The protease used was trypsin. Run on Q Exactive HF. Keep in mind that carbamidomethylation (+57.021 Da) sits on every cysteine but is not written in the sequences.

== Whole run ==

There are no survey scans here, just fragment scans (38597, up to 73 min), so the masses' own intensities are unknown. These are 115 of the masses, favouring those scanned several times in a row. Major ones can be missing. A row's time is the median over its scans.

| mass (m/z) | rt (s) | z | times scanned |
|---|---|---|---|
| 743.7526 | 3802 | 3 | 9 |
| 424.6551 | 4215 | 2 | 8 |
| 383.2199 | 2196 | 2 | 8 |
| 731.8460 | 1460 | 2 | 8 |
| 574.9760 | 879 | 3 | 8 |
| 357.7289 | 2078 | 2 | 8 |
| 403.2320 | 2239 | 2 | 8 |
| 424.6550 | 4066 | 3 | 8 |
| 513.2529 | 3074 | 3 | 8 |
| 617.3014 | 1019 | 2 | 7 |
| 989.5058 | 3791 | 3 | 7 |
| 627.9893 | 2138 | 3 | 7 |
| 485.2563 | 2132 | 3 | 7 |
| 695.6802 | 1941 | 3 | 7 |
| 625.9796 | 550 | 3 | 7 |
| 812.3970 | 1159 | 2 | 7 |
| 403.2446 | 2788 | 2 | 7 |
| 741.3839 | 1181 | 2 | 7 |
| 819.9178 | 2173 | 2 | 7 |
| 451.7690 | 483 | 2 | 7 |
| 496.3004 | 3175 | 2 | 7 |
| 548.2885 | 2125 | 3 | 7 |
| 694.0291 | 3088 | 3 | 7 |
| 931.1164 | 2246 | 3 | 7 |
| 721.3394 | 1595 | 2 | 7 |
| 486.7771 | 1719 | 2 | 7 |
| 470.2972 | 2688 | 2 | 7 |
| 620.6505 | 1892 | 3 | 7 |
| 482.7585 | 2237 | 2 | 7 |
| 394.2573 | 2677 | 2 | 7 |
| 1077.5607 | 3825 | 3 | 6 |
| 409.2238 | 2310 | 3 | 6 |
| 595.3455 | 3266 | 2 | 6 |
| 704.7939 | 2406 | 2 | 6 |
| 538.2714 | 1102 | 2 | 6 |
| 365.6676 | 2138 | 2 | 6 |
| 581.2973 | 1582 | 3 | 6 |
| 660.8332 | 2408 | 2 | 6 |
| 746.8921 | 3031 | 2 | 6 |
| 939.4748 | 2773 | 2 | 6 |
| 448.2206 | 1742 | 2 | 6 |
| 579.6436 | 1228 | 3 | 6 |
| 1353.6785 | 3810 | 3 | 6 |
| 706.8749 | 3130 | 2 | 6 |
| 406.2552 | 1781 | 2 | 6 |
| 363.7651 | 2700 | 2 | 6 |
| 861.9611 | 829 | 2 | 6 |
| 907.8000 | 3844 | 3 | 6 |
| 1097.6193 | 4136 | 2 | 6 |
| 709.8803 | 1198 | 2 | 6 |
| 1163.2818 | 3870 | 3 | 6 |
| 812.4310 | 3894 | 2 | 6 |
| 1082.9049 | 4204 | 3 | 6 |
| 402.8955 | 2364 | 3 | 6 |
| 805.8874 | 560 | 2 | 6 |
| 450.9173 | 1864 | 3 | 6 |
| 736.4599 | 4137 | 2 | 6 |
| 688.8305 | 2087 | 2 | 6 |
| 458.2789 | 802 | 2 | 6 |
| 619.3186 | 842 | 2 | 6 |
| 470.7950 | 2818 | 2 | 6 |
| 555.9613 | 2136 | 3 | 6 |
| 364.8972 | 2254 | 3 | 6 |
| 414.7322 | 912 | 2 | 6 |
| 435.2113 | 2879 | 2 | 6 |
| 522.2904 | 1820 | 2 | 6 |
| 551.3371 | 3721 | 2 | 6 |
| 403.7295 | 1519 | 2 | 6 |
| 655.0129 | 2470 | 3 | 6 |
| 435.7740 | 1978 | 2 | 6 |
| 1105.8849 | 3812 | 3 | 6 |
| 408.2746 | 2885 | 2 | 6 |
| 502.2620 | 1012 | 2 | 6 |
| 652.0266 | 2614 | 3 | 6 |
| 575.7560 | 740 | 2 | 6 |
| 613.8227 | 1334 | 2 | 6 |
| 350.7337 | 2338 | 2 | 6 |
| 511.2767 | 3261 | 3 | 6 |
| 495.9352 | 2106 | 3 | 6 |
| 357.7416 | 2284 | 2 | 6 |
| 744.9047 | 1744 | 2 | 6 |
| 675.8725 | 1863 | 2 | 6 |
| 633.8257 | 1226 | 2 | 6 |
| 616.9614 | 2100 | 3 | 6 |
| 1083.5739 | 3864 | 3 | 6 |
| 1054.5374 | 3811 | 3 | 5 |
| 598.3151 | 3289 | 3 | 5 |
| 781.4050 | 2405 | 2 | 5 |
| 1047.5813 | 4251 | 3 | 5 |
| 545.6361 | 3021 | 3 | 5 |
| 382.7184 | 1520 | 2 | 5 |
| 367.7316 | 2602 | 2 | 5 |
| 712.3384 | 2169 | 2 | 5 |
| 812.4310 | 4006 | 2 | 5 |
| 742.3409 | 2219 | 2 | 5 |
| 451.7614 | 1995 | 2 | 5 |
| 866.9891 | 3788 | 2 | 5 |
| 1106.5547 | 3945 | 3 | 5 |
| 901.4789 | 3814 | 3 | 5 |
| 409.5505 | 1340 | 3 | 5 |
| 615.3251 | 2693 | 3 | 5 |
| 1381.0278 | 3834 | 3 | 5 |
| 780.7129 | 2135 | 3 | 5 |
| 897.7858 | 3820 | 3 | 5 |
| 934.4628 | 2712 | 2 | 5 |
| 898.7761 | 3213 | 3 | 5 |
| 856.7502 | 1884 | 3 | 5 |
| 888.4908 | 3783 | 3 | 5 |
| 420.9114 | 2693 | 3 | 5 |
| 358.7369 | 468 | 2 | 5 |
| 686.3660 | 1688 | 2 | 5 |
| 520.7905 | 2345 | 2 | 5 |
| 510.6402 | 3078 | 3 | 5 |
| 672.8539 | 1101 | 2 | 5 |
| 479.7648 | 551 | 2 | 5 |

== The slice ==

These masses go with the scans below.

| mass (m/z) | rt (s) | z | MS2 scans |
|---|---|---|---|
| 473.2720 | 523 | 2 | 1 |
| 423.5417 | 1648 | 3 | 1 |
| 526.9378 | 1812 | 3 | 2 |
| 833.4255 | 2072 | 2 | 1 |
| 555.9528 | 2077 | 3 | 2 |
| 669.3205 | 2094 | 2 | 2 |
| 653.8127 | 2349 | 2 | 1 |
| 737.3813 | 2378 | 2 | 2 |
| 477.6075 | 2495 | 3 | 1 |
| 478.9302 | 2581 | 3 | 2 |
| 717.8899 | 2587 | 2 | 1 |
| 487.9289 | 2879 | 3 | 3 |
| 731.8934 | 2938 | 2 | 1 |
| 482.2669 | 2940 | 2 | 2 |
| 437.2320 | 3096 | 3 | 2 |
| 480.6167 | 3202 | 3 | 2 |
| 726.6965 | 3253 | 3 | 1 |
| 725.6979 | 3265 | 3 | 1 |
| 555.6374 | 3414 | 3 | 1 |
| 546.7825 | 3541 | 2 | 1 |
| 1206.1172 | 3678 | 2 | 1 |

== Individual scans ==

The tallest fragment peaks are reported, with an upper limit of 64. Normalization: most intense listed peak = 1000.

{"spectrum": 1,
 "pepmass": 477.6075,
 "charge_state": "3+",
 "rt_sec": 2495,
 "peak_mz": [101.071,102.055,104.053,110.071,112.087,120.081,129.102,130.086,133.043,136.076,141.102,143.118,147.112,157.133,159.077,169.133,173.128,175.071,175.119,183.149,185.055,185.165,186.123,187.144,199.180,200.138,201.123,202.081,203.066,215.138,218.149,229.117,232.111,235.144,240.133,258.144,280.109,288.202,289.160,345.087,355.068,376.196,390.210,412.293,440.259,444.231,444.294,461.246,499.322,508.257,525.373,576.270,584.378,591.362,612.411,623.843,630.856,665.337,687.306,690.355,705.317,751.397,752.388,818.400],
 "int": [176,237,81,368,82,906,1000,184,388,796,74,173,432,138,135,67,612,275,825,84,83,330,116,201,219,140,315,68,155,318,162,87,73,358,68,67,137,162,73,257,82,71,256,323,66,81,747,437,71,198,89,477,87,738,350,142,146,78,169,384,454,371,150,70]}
Candidates, best first:
#1 SIKLGIIEDATNR with an M+1 precursor 99%
Peak annotations:
102.055 → immonium E
112.087 → immonium R-NH3
173.128 → a2
175.119 → y1
201.123 → b2
289.160 → y2
390.210 → y3
412.293 → int. IKLG
461.246 → y4
499.322 → b5
576.270 → y5
612.411 → b6
687.306 → y6-H2O
705.317 → y6
818.400 → y7

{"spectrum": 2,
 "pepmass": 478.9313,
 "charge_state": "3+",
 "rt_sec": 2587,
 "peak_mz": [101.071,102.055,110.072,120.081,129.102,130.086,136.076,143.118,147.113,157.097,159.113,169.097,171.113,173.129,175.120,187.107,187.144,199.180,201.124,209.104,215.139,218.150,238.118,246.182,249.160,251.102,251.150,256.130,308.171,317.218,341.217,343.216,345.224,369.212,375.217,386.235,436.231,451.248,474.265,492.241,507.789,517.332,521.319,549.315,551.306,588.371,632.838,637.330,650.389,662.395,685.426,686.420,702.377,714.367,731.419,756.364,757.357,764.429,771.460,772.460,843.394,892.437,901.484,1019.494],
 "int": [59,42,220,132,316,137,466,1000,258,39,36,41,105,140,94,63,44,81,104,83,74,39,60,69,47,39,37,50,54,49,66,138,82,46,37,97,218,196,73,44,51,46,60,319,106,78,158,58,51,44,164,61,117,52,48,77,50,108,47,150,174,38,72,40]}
Candidates, best first:
#1 GIYSLHNYLQVK 99%
Peak annotations:
101.071 → immonium Q
110.072 → immonium H
129.102 → y1-H2O
130.086 → y1-NH3
136.076 → immonium Y
143.118 → a2
147.113 → y1
171.113 → b2
173.129 → int. SL-CO
201.124 → int. SL
246.182 → y2
251.102 → int. YS
251.150 → int. LH
341.217 → int. LQV
451.248 → y7^2
507.789 → y8^2
551.306 → y9^2
632.838 → y10^2
650.389 → y5
764.429 → y6
901.484 → y7

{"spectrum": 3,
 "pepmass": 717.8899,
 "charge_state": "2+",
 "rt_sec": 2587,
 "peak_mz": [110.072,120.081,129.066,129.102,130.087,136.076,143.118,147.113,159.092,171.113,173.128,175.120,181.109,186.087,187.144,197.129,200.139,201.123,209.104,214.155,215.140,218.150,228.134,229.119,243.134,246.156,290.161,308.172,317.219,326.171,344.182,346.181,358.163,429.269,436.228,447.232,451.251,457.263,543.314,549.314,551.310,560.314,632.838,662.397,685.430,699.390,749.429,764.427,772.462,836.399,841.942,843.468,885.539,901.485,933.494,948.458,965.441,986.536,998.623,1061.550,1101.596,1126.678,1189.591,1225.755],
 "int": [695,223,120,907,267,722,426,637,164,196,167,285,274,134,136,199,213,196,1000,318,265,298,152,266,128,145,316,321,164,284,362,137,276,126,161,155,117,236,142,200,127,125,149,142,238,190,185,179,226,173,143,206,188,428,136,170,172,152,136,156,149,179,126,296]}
Same neutral mass as scan 2, in a different charge state and at about the same time. Recurring here: that scan's b2, y1, y6, y7, y7^2, y9^2 and y10^2.
Candidates, best first:
#1 GIYSLHNYLQVK 99%
Peak annotations:
110.072 → immonium H
129.102 → y1-H2O
130.087 → y1-NH3
136.076 → immonium Y
143.118 → a2
147.113 → y1
171.113 → b2
451.251 → y7^2
551.310 → y9^2
632.838 → y10^2
764.427 → y6
901.485 → y7
948.458 → b8
1061.550 → b9
1101.596 → y9
1189.591 → b10

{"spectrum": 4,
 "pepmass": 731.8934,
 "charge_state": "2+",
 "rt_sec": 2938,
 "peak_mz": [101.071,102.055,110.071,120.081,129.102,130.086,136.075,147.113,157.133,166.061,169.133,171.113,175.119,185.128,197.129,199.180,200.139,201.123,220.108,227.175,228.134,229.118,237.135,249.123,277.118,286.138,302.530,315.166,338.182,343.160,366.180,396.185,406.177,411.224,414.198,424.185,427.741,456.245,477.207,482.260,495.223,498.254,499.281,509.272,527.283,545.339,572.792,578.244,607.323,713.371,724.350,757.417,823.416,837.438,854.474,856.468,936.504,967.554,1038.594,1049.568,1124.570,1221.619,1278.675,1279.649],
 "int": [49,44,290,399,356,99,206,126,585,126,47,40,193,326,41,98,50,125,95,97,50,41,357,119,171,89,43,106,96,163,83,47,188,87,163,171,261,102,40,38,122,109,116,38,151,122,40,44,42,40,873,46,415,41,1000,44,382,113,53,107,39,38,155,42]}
Candidates, best first:
#1 EFFALPPDEKLR with an M+1 precursor 99%
Peak annotations:
102.055 → a1
120.081 → immonium F
175.119 → y1
249.123 → a2
277.118 → b2
366.180 → int. FFA
396.185 → a3
406.177 → b3-H2O
424.185 → b3
427.741 → y7^2
477.207 → b4-H2O
495.223 → b4
545.339 → y4
757.417 → y6
837.438 → y7-NH3
854.474 → y7
967.554 → y8
1038.594 → y9

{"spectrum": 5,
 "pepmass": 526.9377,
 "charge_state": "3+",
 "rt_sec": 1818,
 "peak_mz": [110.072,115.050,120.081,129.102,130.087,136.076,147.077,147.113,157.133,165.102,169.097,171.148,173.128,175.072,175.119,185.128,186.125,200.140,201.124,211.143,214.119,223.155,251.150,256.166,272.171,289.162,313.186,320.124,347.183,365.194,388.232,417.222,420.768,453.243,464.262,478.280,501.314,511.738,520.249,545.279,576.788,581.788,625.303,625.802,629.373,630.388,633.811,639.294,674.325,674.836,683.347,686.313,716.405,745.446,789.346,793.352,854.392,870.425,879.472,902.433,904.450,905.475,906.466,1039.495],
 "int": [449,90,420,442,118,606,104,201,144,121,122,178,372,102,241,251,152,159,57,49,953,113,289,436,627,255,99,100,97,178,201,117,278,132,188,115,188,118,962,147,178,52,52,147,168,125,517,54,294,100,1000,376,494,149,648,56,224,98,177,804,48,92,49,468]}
Candidates, best first:
#1 GGVLNVHLDEQNQR 99%
Peak annotations:
110.072 → immonium H
115.050 → b2
175.119 → y1
186.125 → a3
214.119 → b3
223.155 → int. HL-CO
251.150 → int. HL
417.222 → y3
453.243 → b9^2
464.262 → int. LNVH
511.738 → y8-NH3^2
520.249 → y8^2
545.279 → y4
581.788 → b11^2
674.325 → y5
674.836 → y11-NH3^2
683.347 → y11^2
789.346 → y6
902.433 → y7
905.475 → b9
1039.495 → y8

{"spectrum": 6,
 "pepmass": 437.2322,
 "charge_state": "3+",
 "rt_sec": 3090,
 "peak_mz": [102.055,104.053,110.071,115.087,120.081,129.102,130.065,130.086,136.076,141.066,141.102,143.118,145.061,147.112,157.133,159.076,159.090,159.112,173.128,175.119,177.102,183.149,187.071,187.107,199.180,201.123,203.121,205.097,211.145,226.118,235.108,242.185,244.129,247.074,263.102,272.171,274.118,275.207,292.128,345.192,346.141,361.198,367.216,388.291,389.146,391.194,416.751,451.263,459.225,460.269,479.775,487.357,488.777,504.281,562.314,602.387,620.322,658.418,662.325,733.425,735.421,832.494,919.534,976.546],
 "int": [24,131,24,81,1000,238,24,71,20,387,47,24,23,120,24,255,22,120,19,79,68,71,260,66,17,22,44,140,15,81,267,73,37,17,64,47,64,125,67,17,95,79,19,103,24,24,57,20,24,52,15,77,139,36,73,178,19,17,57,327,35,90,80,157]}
Candidates, best first:
#1 ADFGSVMDVLKK 99%
Peak annotations:
104.053 → immonium M
120.081 → immonium F
129.102 → y1-H2O
130.086 → y1-NH3
145.061 → int. GS
147.112 → y1
159.076 → a2
159.112 → int. SV-CO
177.102 → int. FG-CO
187.071 → b2
187.107 → int. SV
205.097 → int. FG
226.118 → int. GSV-H2O
235.108 → int. DF-CO
242.185 → int. LK
244.129 → int. GSV
247.074 → int. MD
263.102 → int. DF
274.118 → int. FGS-H2O
275.207 → y2
292.128 → int. FGS
346.141 → int. VMD
367.216 → y6^2
388.291 → y3
391.194 → int. FGSV
416.751 → y7^2
451.263 → y8-H2O^2
459.225 → int. MDVL
460.269 → y8^2
479.775 → y9-H2O^2
487.357 → y4
488.777 → y9^2
562.314 → y10^2
602.387 → y5
733.425 → y6
832.494 → y7
919.534 → y8
976.546 → y9

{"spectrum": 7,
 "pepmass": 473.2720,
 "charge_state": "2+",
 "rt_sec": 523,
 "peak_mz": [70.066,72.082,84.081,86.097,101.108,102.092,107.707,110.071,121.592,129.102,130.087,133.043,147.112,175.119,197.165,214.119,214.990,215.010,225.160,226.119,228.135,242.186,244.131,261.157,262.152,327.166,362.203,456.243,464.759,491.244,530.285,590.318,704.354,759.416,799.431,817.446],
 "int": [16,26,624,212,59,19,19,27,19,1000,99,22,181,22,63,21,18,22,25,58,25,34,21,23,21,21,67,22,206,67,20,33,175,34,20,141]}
Candidates, best first:
#1 KLNVETNK 99%
Peak annotations:
72.082 → immonium V
84.081 → immonium K-NH3
86.097 → immonium L/I
101.108 → a1
129.102 → y1-H2O
130.087 → y1-NH3
147.112 → y1
225.160 → b2-NH3
242.186 → b2
244.131 → y2-NH3
261.157 → y2
362.203 → y3
456.243 → int. LNVE
464.759 → parent-NH3^2
491.244 → y4
590.318 → y5
704.354 → y6
799.431 → b7
817.446 → y7

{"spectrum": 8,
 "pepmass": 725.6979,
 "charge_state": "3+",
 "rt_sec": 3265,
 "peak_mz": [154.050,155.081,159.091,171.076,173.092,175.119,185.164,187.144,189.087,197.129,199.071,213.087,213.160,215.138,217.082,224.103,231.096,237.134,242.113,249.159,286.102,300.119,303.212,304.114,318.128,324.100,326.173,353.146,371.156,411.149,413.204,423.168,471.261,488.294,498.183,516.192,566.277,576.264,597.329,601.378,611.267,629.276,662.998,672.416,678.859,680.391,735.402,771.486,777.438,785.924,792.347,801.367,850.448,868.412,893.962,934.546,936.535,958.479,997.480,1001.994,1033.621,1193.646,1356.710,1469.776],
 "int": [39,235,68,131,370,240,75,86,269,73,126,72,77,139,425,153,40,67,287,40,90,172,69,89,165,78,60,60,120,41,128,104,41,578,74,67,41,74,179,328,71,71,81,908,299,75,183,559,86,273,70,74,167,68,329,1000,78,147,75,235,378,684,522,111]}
Candidates, best first:
#1 ATSESETLYCVYVAIGQKR 99%
Peak annotations:
155.081 → b2-H2O
171.076 → int. TS-H2O
173.092 → b2
175.119 → y1
187.144 → int. TL-CO
189.087 → int. TS
197.129 → int. TL-H2O
199.071 → int. SE-H2O
213.087 → int. ET-H2O
215.138 → int. TL
217.082 → int. SE
231.096 → int. ET
242.113 → b3-H2O
286.102 → int. SES-H2O
300.119 → int. TSE-H2O
303.212 → y2
304.114 → int. SES
318.128 → int. TSE
324.100 → int. YC
371.156 → b4-H2O
423.168 → int. YCV
488.294 → y4
597.329 → y10^2
601.378 → y5
672.416 → y6
678.859 → y11^2
735.402 → y12^2
771.486 → y7
785.924 → y13^2
801.367 → b8-H2O
850.448 → y14^2
893.962 → y15^2
934.546 → y8
958.479 → y16^2
1001.994 → y17^2
1033.621 → y9
1193.646 → y10
1356.710 → y11

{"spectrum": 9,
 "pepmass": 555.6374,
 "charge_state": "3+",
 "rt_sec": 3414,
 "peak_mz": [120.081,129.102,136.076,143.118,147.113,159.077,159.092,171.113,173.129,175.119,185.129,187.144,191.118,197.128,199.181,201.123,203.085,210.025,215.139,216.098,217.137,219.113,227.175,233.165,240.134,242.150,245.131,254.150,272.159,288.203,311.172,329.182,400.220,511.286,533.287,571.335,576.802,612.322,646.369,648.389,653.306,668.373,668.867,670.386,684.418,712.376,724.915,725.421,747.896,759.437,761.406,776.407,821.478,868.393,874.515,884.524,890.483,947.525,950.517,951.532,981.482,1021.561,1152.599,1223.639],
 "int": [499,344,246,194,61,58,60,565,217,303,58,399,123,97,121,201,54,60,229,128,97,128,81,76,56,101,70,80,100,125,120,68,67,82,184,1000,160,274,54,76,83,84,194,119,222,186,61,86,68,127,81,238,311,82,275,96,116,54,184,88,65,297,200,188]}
Candidates, best first:
#1 LGASLAMAEHIPWLR 99%
Peak annotations:
143.118 → a2
159.077 → int. AS
159.092 → immonium W
171.113 → b2
173.129 → int. SL-CO
175.119 → y1
185.129 → int. LA
201.123 → int. SL
203.085 → int. AM
216.098 → int. GAS
242.150 → b3
254.150 → int. ASL-H2O
272.159 → int. ASL
288.203 → y2
311.172 → b4-H2O
329.182 → b4
511.286 → y8^2
571.335 → y4
576.802 → y9^2
612.322 → y10^2
668.867 → y11^2
684.418 → y5
712.376 → y12^2
747.896 → y13^2
776.407 → y14^2
821.478 → y6
950.517 → y7
981.482 → b10
1021.561 → y8
1152.599 → y9
1223.639 → y10

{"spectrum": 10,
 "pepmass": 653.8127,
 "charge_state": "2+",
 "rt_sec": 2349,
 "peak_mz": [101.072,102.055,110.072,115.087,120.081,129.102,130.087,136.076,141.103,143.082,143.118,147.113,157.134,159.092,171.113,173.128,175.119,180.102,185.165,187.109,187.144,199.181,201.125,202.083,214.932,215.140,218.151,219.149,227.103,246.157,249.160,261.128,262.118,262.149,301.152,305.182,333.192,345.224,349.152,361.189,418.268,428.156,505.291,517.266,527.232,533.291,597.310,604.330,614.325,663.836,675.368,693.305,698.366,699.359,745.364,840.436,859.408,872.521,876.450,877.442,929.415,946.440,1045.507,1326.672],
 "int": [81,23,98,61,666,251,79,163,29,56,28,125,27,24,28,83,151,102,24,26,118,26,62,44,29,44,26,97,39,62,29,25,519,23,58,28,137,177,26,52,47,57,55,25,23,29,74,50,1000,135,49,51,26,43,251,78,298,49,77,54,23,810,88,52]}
Candidates, best first:
#1 GGFVSNMPGDVAR 99%
Peak annotations:
120.081 → immonium F
143.118 → int. VA-CO
171.113 → int. VA
175.119 → y1
187.109 → int. VS
202.083 → int. SN
246.157 → y2
262.118 → b3
301.152 → int. VSN
333.192 → a4
345.224 → y3
361.189 → b4
614.325 → y6
693.305 → b7
745.364 → y7
859.408 → y8
929.415 → y9-NH3
946.440 → y9
1045.507 → y10

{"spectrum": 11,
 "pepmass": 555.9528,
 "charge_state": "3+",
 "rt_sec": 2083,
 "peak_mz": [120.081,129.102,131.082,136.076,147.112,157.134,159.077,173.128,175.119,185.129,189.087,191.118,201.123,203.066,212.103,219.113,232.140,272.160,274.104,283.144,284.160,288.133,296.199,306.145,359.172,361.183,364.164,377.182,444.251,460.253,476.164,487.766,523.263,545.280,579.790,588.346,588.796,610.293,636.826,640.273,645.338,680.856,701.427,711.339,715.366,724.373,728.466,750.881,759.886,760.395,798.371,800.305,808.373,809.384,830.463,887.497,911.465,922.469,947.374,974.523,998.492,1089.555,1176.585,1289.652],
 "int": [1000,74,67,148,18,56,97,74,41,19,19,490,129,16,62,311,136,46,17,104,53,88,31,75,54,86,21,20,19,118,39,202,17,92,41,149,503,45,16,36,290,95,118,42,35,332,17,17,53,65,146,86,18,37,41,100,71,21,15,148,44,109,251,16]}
Candidates, best first:
#1 FASAISDSGEIKVEGR 99%
Peak annotations:
120.081 → immonium F
131.082 → int. AS-CO
157.134 → int. AI-CO
159.077 → int. AS
173.128 → int. IS-CO
175.119 → y1
185.129 → int. AI
191.118 → a2
201.123 → int. IS
203.066 → int. SD
219.113 → b2
232.140 → y2
272.160 → int. SAI
274.104 → int. SGE
288.133 → b3-H2O
306.145 → b3
359.172 → b4-H2O
361.183 → y3
377.182 → b4
444.251 → y8^2
460.253 → y4
487.766 → y9^2
545.280 → y10^2
579.790 → y11-H2O^2
588.346 → y5
588.796 → y11^2
636.826 → y12-NH3^2
645.338 → y12^2
680.856 → y13^2
701.427 → y6
715.366 → y14-H2O^2
724.373 → y14^2
750.881 → y15-H2O^2
759.886 → y15^2
887.497 → y8
974.523 → y9
1089.555 → y10
1176.585 → y11

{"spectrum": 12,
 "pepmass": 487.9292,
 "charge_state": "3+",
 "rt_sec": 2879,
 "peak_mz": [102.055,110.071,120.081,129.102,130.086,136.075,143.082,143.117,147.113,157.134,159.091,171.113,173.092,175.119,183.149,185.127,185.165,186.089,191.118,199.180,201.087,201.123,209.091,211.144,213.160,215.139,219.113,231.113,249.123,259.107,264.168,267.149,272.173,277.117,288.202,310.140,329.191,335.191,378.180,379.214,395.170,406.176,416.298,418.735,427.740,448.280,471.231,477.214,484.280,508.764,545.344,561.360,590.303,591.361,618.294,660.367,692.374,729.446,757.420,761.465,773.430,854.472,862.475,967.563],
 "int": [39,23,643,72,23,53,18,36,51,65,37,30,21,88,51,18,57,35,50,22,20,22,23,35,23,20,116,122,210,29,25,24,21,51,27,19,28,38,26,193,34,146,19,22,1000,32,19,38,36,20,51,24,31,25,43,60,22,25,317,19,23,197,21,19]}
Candidates, best first:
#1 EFFALPPDEKLR 99%
Peak annotations:
102.055 → a1
120.081 → immonium F
157.134 → int. AL-CO
175.119 → y1
183.149 → int. LP-CO
185.127 → int. AL
191.118 → int. FA-CO
211.144 → int. LP
219.113 → int. FA
249.123 → a2
259.107 → b2-H2O
264.168 → y4-H2O^2
277.117 → b2
288.202 → y2
310.140 → int. PPD
379.214 → y6^2
406.176 → b3-H2O
416.298 → y3
418.735 → y7-H2O^2
427.740 → y7^2
477.214 → b4-H2O
484.280 → y8^2
545.344 → y4
590.303 → b5-H2O
660.367 → y5
757.420 → y6
854.472 → y7
967.563 → y8

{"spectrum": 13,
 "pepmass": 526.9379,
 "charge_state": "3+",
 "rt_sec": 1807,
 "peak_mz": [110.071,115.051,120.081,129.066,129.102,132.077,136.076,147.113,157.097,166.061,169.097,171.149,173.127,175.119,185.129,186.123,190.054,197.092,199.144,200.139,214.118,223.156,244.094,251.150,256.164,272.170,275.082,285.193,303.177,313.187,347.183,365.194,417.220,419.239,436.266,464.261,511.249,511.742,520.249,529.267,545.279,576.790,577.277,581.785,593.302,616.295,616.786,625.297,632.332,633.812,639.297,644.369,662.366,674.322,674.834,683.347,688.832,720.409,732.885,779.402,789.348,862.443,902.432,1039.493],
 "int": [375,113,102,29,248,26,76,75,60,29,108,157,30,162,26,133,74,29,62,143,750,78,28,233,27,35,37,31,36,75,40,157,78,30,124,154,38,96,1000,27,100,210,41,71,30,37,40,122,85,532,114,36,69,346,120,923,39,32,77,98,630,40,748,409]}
The same precursor as scan 5 and at about the same time. Recurring here: that scan's y3, y4, y5, y6, y7, y8, y8^2 and y11^2.
Candidates, best first:
#1 GGVLNVHLDEQNQR 99%
Peak annotations:
110.071 → immonium H
115.051 → b2
129.102 → int. GV-CO
157.097 → int. GV
175.119 → y1
186.123 → a3
214.118 → b3
223.156 → int. HL-CO
251.150 → int. HL
303.177 → y2
417.220 → y3
464.261 → int. LNVH
511.249 → y8-H2O^2
520.249 → y8^2
545.279 → y4
674.322 → y5
674.834 → y11-NH3^2
683.347 → y11^2
732.885 → y12^2
789.348 → y6
902.432 → y7
1039.493 → y8

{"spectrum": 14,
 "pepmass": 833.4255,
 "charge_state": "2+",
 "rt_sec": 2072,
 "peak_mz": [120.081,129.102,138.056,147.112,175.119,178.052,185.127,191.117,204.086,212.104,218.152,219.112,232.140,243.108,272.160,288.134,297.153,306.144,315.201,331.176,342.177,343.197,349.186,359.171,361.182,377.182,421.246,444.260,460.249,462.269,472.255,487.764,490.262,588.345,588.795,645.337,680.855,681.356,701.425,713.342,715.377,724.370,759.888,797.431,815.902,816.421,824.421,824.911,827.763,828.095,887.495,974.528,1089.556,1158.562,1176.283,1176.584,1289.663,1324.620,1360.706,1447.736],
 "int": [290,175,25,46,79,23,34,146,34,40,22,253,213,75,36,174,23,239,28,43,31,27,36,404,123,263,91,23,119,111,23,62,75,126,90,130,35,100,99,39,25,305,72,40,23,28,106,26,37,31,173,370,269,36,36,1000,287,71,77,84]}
The same neutral mass as scan 11, at another charge and at about the same time. Shared peaks include scan 11's y9^2, y10, y11, y11^2, y12^2, y13^2, y14^2 and y15^2.
Candidates, best first:
#1 FASAISDSGEIKVEGR 99%
Peak annotations:
120.081 → immonium F
175.119 → y1
185.127 → int. AI
191.117 → a2
219.112 → b2
232.140 → y2
272.160 → int. SAI
288.134 → b3-H2O
306.144 → b3
343.197 → int. ASAI
349.186 → a4
359.171 → b4-H2O
361.182 → y3
377.182 → b4
460.249 → y4
462.269 → a5
472.255 → b5-H2O
487.764 → y9^2
490.262 → b5
588.345 → y5
588.795 → y11^2
645.337 → y12^2
680.855 → y13^2
701.425 → y6
724.370 → y14^2
759.888 → y15^2
824.421 → parent-H2O^2
824.911 → parent-NH3^2
887.495 → y8
974.528 → y9
1089.556 → y10
1158.562 → y11-H2O
1176.584 → y11
1289.663 → y12
1360.706 → y13
1447.736 → y14

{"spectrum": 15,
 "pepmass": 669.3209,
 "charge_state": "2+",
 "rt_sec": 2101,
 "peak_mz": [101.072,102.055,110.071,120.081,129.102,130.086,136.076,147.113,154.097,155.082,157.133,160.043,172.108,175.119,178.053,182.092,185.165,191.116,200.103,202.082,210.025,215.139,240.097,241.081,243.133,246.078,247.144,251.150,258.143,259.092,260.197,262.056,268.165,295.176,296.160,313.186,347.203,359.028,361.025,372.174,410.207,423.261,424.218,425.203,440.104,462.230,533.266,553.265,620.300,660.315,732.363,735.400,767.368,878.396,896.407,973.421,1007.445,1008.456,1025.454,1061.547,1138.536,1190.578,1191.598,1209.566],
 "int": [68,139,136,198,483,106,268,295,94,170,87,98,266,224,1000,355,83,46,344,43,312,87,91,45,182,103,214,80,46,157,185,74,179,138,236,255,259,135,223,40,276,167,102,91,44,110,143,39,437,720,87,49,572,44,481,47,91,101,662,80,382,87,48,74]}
Candidates, best first:
#1 QAIEEFSADATR 99%
Peak annotations:
101.072 → a1
102.055 → immonium E
120.081 → immonium F
172.108 → a2
175.119 → y1
182.092 → b2-H2O
200.103 → b2
215.139 → int. IE-CO
241.081 → int. EE-H2O
243.133 → int. IE
259.092 → int. EE
295.176 → b3-H2O
296.160 → b3-NH3
313.186 → b3
347.203 → y3
372.174 → int. IEE
424.218 → b4-H2O
425.203 → b4-NH3
462.230 → y4
533.266 → y5
553.265 → b5-H2O
620.300 → y6
660.315 → parent-H2O^2
767.368 → y7
878.396 → y8-H2O
896.407 → y8
973.421 → b9-H2O
1007.445 → y9-H2O
1008.456 → y9-H2O M+1
1025.454 → y9
1138.536 → y10
1209.566 → y11

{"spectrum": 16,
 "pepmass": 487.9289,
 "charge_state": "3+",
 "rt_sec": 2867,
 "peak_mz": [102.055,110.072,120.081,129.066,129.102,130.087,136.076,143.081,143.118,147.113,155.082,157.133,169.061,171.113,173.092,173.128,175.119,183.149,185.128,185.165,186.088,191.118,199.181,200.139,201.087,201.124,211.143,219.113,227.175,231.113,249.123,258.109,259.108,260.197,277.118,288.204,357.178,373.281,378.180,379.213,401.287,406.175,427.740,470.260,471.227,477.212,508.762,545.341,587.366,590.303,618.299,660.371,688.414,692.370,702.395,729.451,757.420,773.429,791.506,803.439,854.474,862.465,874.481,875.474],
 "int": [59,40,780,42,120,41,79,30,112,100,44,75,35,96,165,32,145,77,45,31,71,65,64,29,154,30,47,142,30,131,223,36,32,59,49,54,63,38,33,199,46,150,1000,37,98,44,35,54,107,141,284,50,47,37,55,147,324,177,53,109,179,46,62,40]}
The same precursor as scan 12 and at about the same time. Recurring here: scan 12's y1, y2, y4, y5, y6, y6^2, y7 and y7^2.
Candidates, best first:
#1 EFFALPPDEKLR 99%
Peak annotations:
102.055 → a1
120.081 → immonium F
157.133 → int. AL-CO
175.119 → y1
183.149 → int. LP-CO
185.128 → int. AL
191.118 → int. FA-CO
200.139 → y3-NH3^2
211.143 → int. LP
219.113 → int. FA
249.123 → a2
259.108 → b2-H2O
277.118 → b2
288.204 → y2
379.213 → y6^2
406.175 → b3-H2O
427.740 → y7^2
477.212 → b4-H2O
545.341 → y4
590.303 → b5-H2O
660.371 → y5
757.420 → y6
854.474 → y7

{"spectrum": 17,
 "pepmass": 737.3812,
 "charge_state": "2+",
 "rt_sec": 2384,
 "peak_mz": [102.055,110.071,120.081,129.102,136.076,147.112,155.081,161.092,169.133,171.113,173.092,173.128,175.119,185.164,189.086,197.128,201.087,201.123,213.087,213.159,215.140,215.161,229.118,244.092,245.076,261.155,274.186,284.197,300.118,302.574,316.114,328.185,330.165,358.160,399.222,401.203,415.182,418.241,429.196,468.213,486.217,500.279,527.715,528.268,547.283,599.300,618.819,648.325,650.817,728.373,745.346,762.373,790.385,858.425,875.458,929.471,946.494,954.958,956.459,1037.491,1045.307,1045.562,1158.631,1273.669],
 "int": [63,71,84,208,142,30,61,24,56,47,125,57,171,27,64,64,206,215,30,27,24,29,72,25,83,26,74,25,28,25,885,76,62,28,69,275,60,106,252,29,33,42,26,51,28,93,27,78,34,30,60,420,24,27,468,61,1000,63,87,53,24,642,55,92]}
Candidates, best first:
#1 AEDIVAINTESGVR 99%
Peak annotations:
102.055 → immonium E
171.113 → int. VA
173.092 → a2
175.119 → y1
185.164 → int. IV-CO
201.087 → b2
201.123 → int. DI-CO
213.159 → int. IV
229.118 → int. DI
245.076 → int. ED
274.186 → y2
284.197 → int. IVA
316.114 → b3
328.185 → int. DIV
358.160 → int. EDI
399.222 → int. DIVA
401.203 → a4
418.241 → y4
429.196 → b4
528.268 → b5
547.283 → y5
599.300 → b6
648.325 → y6
728.373 → parent-H2O^2
745.346 → y7-NH3
762.373 → y7
858.425 → y8-NH3
875.458 → y8
929.471 → y9-NH3
946.494 → y9
1045.562 → y10
1273.669 → y12

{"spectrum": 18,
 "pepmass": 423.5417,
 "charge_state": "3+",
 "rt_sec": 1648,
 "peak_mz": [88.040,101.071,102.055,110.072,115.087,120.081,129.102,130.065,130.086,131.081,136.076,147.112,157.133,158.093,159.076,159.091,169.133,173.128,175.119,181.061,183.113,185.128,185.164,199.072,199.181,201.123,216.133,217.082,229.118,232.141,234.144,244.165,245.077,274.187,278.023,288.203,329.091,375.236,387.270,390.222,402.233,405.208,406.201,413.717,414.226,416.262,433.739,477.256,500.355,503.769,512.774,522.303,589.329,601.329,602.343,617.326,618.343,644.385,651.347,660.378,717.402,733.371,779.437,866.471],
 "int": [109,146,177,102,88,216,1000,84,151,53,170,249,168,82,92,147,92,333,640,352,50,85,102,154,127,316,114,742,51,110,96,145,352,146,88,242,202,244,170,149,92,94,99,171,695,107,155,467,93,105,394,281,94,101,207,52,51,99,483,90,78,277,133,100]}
Candidates, best first: none found

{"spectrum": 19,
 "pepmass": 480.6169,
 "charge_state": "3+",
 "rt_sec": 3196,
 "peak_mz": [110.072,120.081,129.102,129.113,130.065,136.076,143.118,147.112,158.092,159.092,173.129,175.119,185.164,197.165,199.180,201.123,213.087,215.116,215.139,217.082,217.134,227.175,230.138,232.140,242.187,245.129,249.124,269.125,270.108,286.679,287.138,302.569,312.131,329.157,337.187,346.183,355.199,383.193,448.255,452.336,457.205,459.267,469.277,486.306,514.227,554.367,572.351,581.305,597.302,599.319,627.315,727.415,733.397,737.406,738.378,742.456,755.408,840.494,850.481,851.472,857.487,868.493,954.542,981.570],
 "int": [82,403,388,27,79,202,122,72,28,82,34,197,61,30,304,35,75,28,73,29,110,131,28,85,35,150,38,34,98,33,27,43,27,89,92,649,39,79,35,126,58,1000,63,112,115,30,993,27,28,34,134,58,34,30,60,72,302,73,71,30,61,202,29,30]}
Candidates, best first:
#1 KLPFPDGILINGR 99%
Peak annotations:
120.081 → immonium F
129.113 → immonium R
158.092 → y1-NH3
175.119 → y1
199.180 → int. IL-CO
213.087 → int. PD
215.116 → y2-NH3
217.134 → int. PF-CO
227.175 → int. IL
230.138 → y4^2
232.140 → y2
242.187 → b2
245.129 → int. PF
270.108 → int. PDG
286.679 → y5^2
329.157 → y3-NH3
346.183 → y3
383.193 → int. PDGI
457.205 → int. PFPD
459.267 → y4
469.277 → b4-NH3
486.306 → b4
514.227 → int. PFPDG
572.351 → y5
627.315 → int. PFPDGI
727.415 → a7
738.378 → b7-NH3
742.456 → y7
755.408 → b7
840.494 → a8
850.481 → b8-H2O
851.472 → b8-NH3
857.487 → y8
868.493 → b8
954.542 → y9
981.570 → b9

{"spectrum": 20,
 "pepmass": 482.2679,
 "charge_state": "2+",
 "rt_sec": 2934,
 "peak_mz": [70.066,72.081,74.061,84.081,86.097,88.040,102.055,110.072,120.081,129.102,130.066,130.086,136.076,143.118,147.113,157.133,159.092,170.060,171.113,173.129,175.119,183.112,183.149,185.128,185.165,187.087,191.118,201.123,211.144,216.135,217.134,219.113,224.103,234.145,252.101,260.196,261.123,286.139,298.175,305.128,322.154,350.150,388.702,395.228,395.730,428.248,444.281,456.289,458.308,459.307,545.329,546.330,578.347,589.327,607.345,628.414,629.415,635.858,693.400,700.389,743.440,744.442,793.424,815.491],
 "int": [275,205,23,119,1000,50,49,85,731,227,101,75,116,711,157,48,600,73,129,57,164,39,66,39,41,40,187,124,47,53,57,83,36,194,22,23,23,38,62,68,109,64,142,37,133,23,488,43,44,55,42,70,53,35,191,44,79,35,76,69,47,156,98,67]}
Candidates, best first:
#1 GLWYPLSK 98%
Peak annotations:
70.066 → immonium P
84.081 → immonium K-NH3
86.097 → immonium L/I
129.102 → y1-H2O
130.086 → y1-NH3
136.076 → immonium Y
143.118 → a2
147.113 → y1
159.092 → immonium W
171.113 → b2
173.129 → int. LS-CO
183.112 → int. LS-H2O
183.149 → int. PL-CO
201.123 → int. LS
211.144 → int. PL
216.135 → y2-H2O
234.145 → y2
261.123 → int. YP
298.175 → int. PLS
322.154 → int. WY-CO
350.150 → int. WY
388.702 → y6-NH3^2
444.281 → y4
607.345 → y5
793.424 → y6

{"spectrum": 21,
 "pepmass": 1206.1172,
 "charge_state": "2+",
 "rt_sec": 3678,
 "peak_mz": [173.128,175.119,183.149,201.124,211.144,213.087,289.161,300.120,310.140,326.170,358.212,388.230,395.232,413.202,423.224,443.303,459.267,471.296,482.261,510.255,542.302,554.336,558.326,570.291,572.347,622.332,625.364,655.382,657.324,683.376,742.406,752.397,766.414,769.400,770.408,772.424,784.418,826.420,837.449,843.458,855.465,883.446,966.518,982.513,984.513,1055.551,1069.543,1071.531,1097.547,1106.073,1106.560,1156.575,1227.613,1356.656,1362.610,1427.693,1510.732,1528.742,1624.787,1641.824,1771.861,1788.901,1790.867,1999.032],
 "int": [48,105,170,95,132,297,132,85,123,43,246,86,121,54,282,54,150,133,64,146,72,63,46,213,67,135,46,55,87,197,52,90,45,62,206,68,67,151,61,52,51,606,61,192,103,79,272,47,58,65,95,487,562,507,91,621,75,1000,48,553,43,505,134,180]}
Candidates, best first:
#1 ISPDPIFLTAEASSVGGFYAVNR 99%
Peak annotations:
173.128 → a2
175.119 → y1
183.149 → int. PI-CO
201.124 → b2
211.144 → int. PI
213.087 → int. PD
289.161 → y2
300.120 → int. SPD
310.140 → int. PDP
326.170 → int. DPI
358.212 → int. PIF
388.230 → y3
413.202 → b4
423.224 → int. PDPI
459.267 → y4
471.296 → int. PIFL
482.261 → a5
510.255 → b5
570.291 → int. PDPIF
572.347 → int. PIFLT
622.332 → y5
683.376 → int. PDPIFL
752.397 → b7-H2O
769.400 → y6
770.408 → b7
826.420 → y7
883.446 → y8
982.513 → y9
1069.543 → y10
1097.547 → y21-NH3^2
1156.575 → y11
1227.613 → y12
1356.656 → y13
1427.693 → y14
1510.732 → y15-H2O
1528.742 → y15
1624.787 → y16-NH3
1641.824 → y16
1788.901 → y17
1999.032 → y19

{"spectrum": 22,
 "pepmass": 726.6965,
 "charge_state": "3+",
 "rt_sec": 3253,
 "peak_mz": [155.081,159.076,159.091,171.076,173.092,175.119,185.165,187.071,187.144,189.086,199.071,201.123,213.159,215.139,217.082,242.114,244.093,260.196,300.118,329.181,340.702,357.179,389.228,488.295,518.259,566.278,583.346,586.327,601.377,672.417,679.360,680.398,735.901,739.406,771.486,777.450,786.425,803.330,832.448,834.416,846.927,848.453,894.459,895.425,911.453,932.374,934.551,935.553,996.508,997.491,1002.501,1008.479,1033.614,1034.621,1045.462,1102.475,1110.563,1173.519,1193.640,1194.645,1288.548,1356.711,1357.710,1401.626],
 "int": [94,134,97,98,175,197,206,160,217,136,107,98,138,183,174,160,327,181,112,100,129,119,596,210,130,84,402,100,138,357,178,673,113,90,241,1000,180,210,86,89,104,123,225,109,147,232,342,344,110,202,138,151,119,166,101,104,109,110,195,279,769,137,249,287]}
Candidates, best first:
#1 ATSESETLYCVYVAIGQKR with an M+3 precursor 99%
Peak annotations:
155.081 → b2-H2O
173.092 → b2
175.119 → y1
242.114 → b3-H2O
488.295 → y4
601.377 → y5
672.417 → y6
771.486 → y7
934.551 → y8
935.553 → y8 M+1
1033.614 → y9
1034.621 → y9 M+1
1193.640 → y10
1194.645 → y10 M+1
1356.711 → y11
1357.710 → y11 M+1

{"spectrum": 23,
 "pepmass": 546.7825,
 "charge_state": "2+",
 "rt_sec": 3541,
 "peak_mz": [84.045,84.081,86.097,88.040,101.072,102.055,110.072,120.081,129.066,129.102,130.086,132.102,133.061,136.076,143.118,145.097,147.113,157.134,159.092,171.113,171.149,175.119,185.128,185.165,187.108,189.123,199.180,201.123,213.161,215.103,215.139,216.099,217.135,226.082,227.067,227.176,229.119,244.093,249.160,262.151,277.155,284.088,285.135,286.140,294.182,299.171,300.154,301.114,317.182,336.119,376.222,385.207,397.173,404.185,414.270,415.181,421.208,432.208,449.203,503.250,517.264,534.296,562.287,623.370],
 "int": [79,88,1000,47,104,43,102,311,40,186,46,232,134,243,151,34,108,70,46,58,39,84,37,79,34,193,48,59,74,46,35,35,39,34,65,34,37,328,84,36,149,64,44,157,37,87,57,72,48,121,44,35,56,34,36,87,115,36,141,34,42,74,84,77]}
Candidates, best first:
#1 LGDYLVDQGL 99%
Peak annotations:
84.045 → immonium Q-NH3
86.097 → immonium L/I
88.040 → immonium D
101.072 → immonium Q
132.102 → y1
136.076 → immonium Y
143.118 → a2
171.113 → b2
189.123 → y2
286.140 → b3
299.171 → y3-H2O
300.154 → y3-NH3
301.114 → int. DQG
317.182 → y3
336.119 → int. GDY
376.222 → int. YLV
415.181 → y4-NH3
421.208 → a4
432.208 → y4
449.203 → b4
534.296 → a5
562.287 → b5

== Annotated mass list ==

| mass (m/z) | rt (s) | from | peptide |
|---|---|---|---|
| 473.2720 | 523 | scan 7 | KLNVETNK |
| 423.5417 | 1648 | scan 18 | not assigned |
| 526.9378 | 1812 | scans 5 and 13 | GGVLNVHLDEQNQR |
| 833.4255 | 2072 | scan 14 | FASAISDSGEIKVEGR |
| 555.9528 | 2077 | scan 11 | FASAISDSGEIKVEGR |
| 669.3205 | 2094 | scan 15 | QAIEEFSADATR |
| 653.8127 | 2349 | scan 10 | GGFVSNMPGDVAR |
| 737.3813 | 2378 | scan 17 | AEDIVAINTESGVR |
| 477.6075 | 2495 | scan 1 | SIKLGIIEDATNR with an M+1 precursor |
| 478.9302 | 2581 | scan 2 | GIYSLHNYLQVK |
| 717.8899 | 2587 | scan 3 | GIYSLHNYLQVK |
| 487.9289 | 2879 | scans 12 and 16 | EFFALPPDEKLR |
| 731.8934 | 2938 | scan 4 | EFFALPPDEKLR with an M+1 precursor |
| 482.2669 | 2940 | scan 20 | GLWYPLSK |
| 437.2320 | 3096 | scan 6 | ADFGSVMDVLKK |
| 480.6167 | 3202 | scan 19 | KLPFPDGILINGR |
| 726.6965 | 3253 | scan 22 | ATSESETLYCVYVAIGQKR with an M+3 precursor |
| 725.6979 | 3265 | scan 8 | ATSESETLYCVYVAIGQKR |
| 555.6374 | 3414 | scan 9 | LGASLAMAEHIPWLR |
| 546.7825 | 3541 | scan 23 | LGDYLVDQGL |
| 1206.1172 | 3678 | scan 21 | ISPDPIFLTAEASSVGGFYAVNR |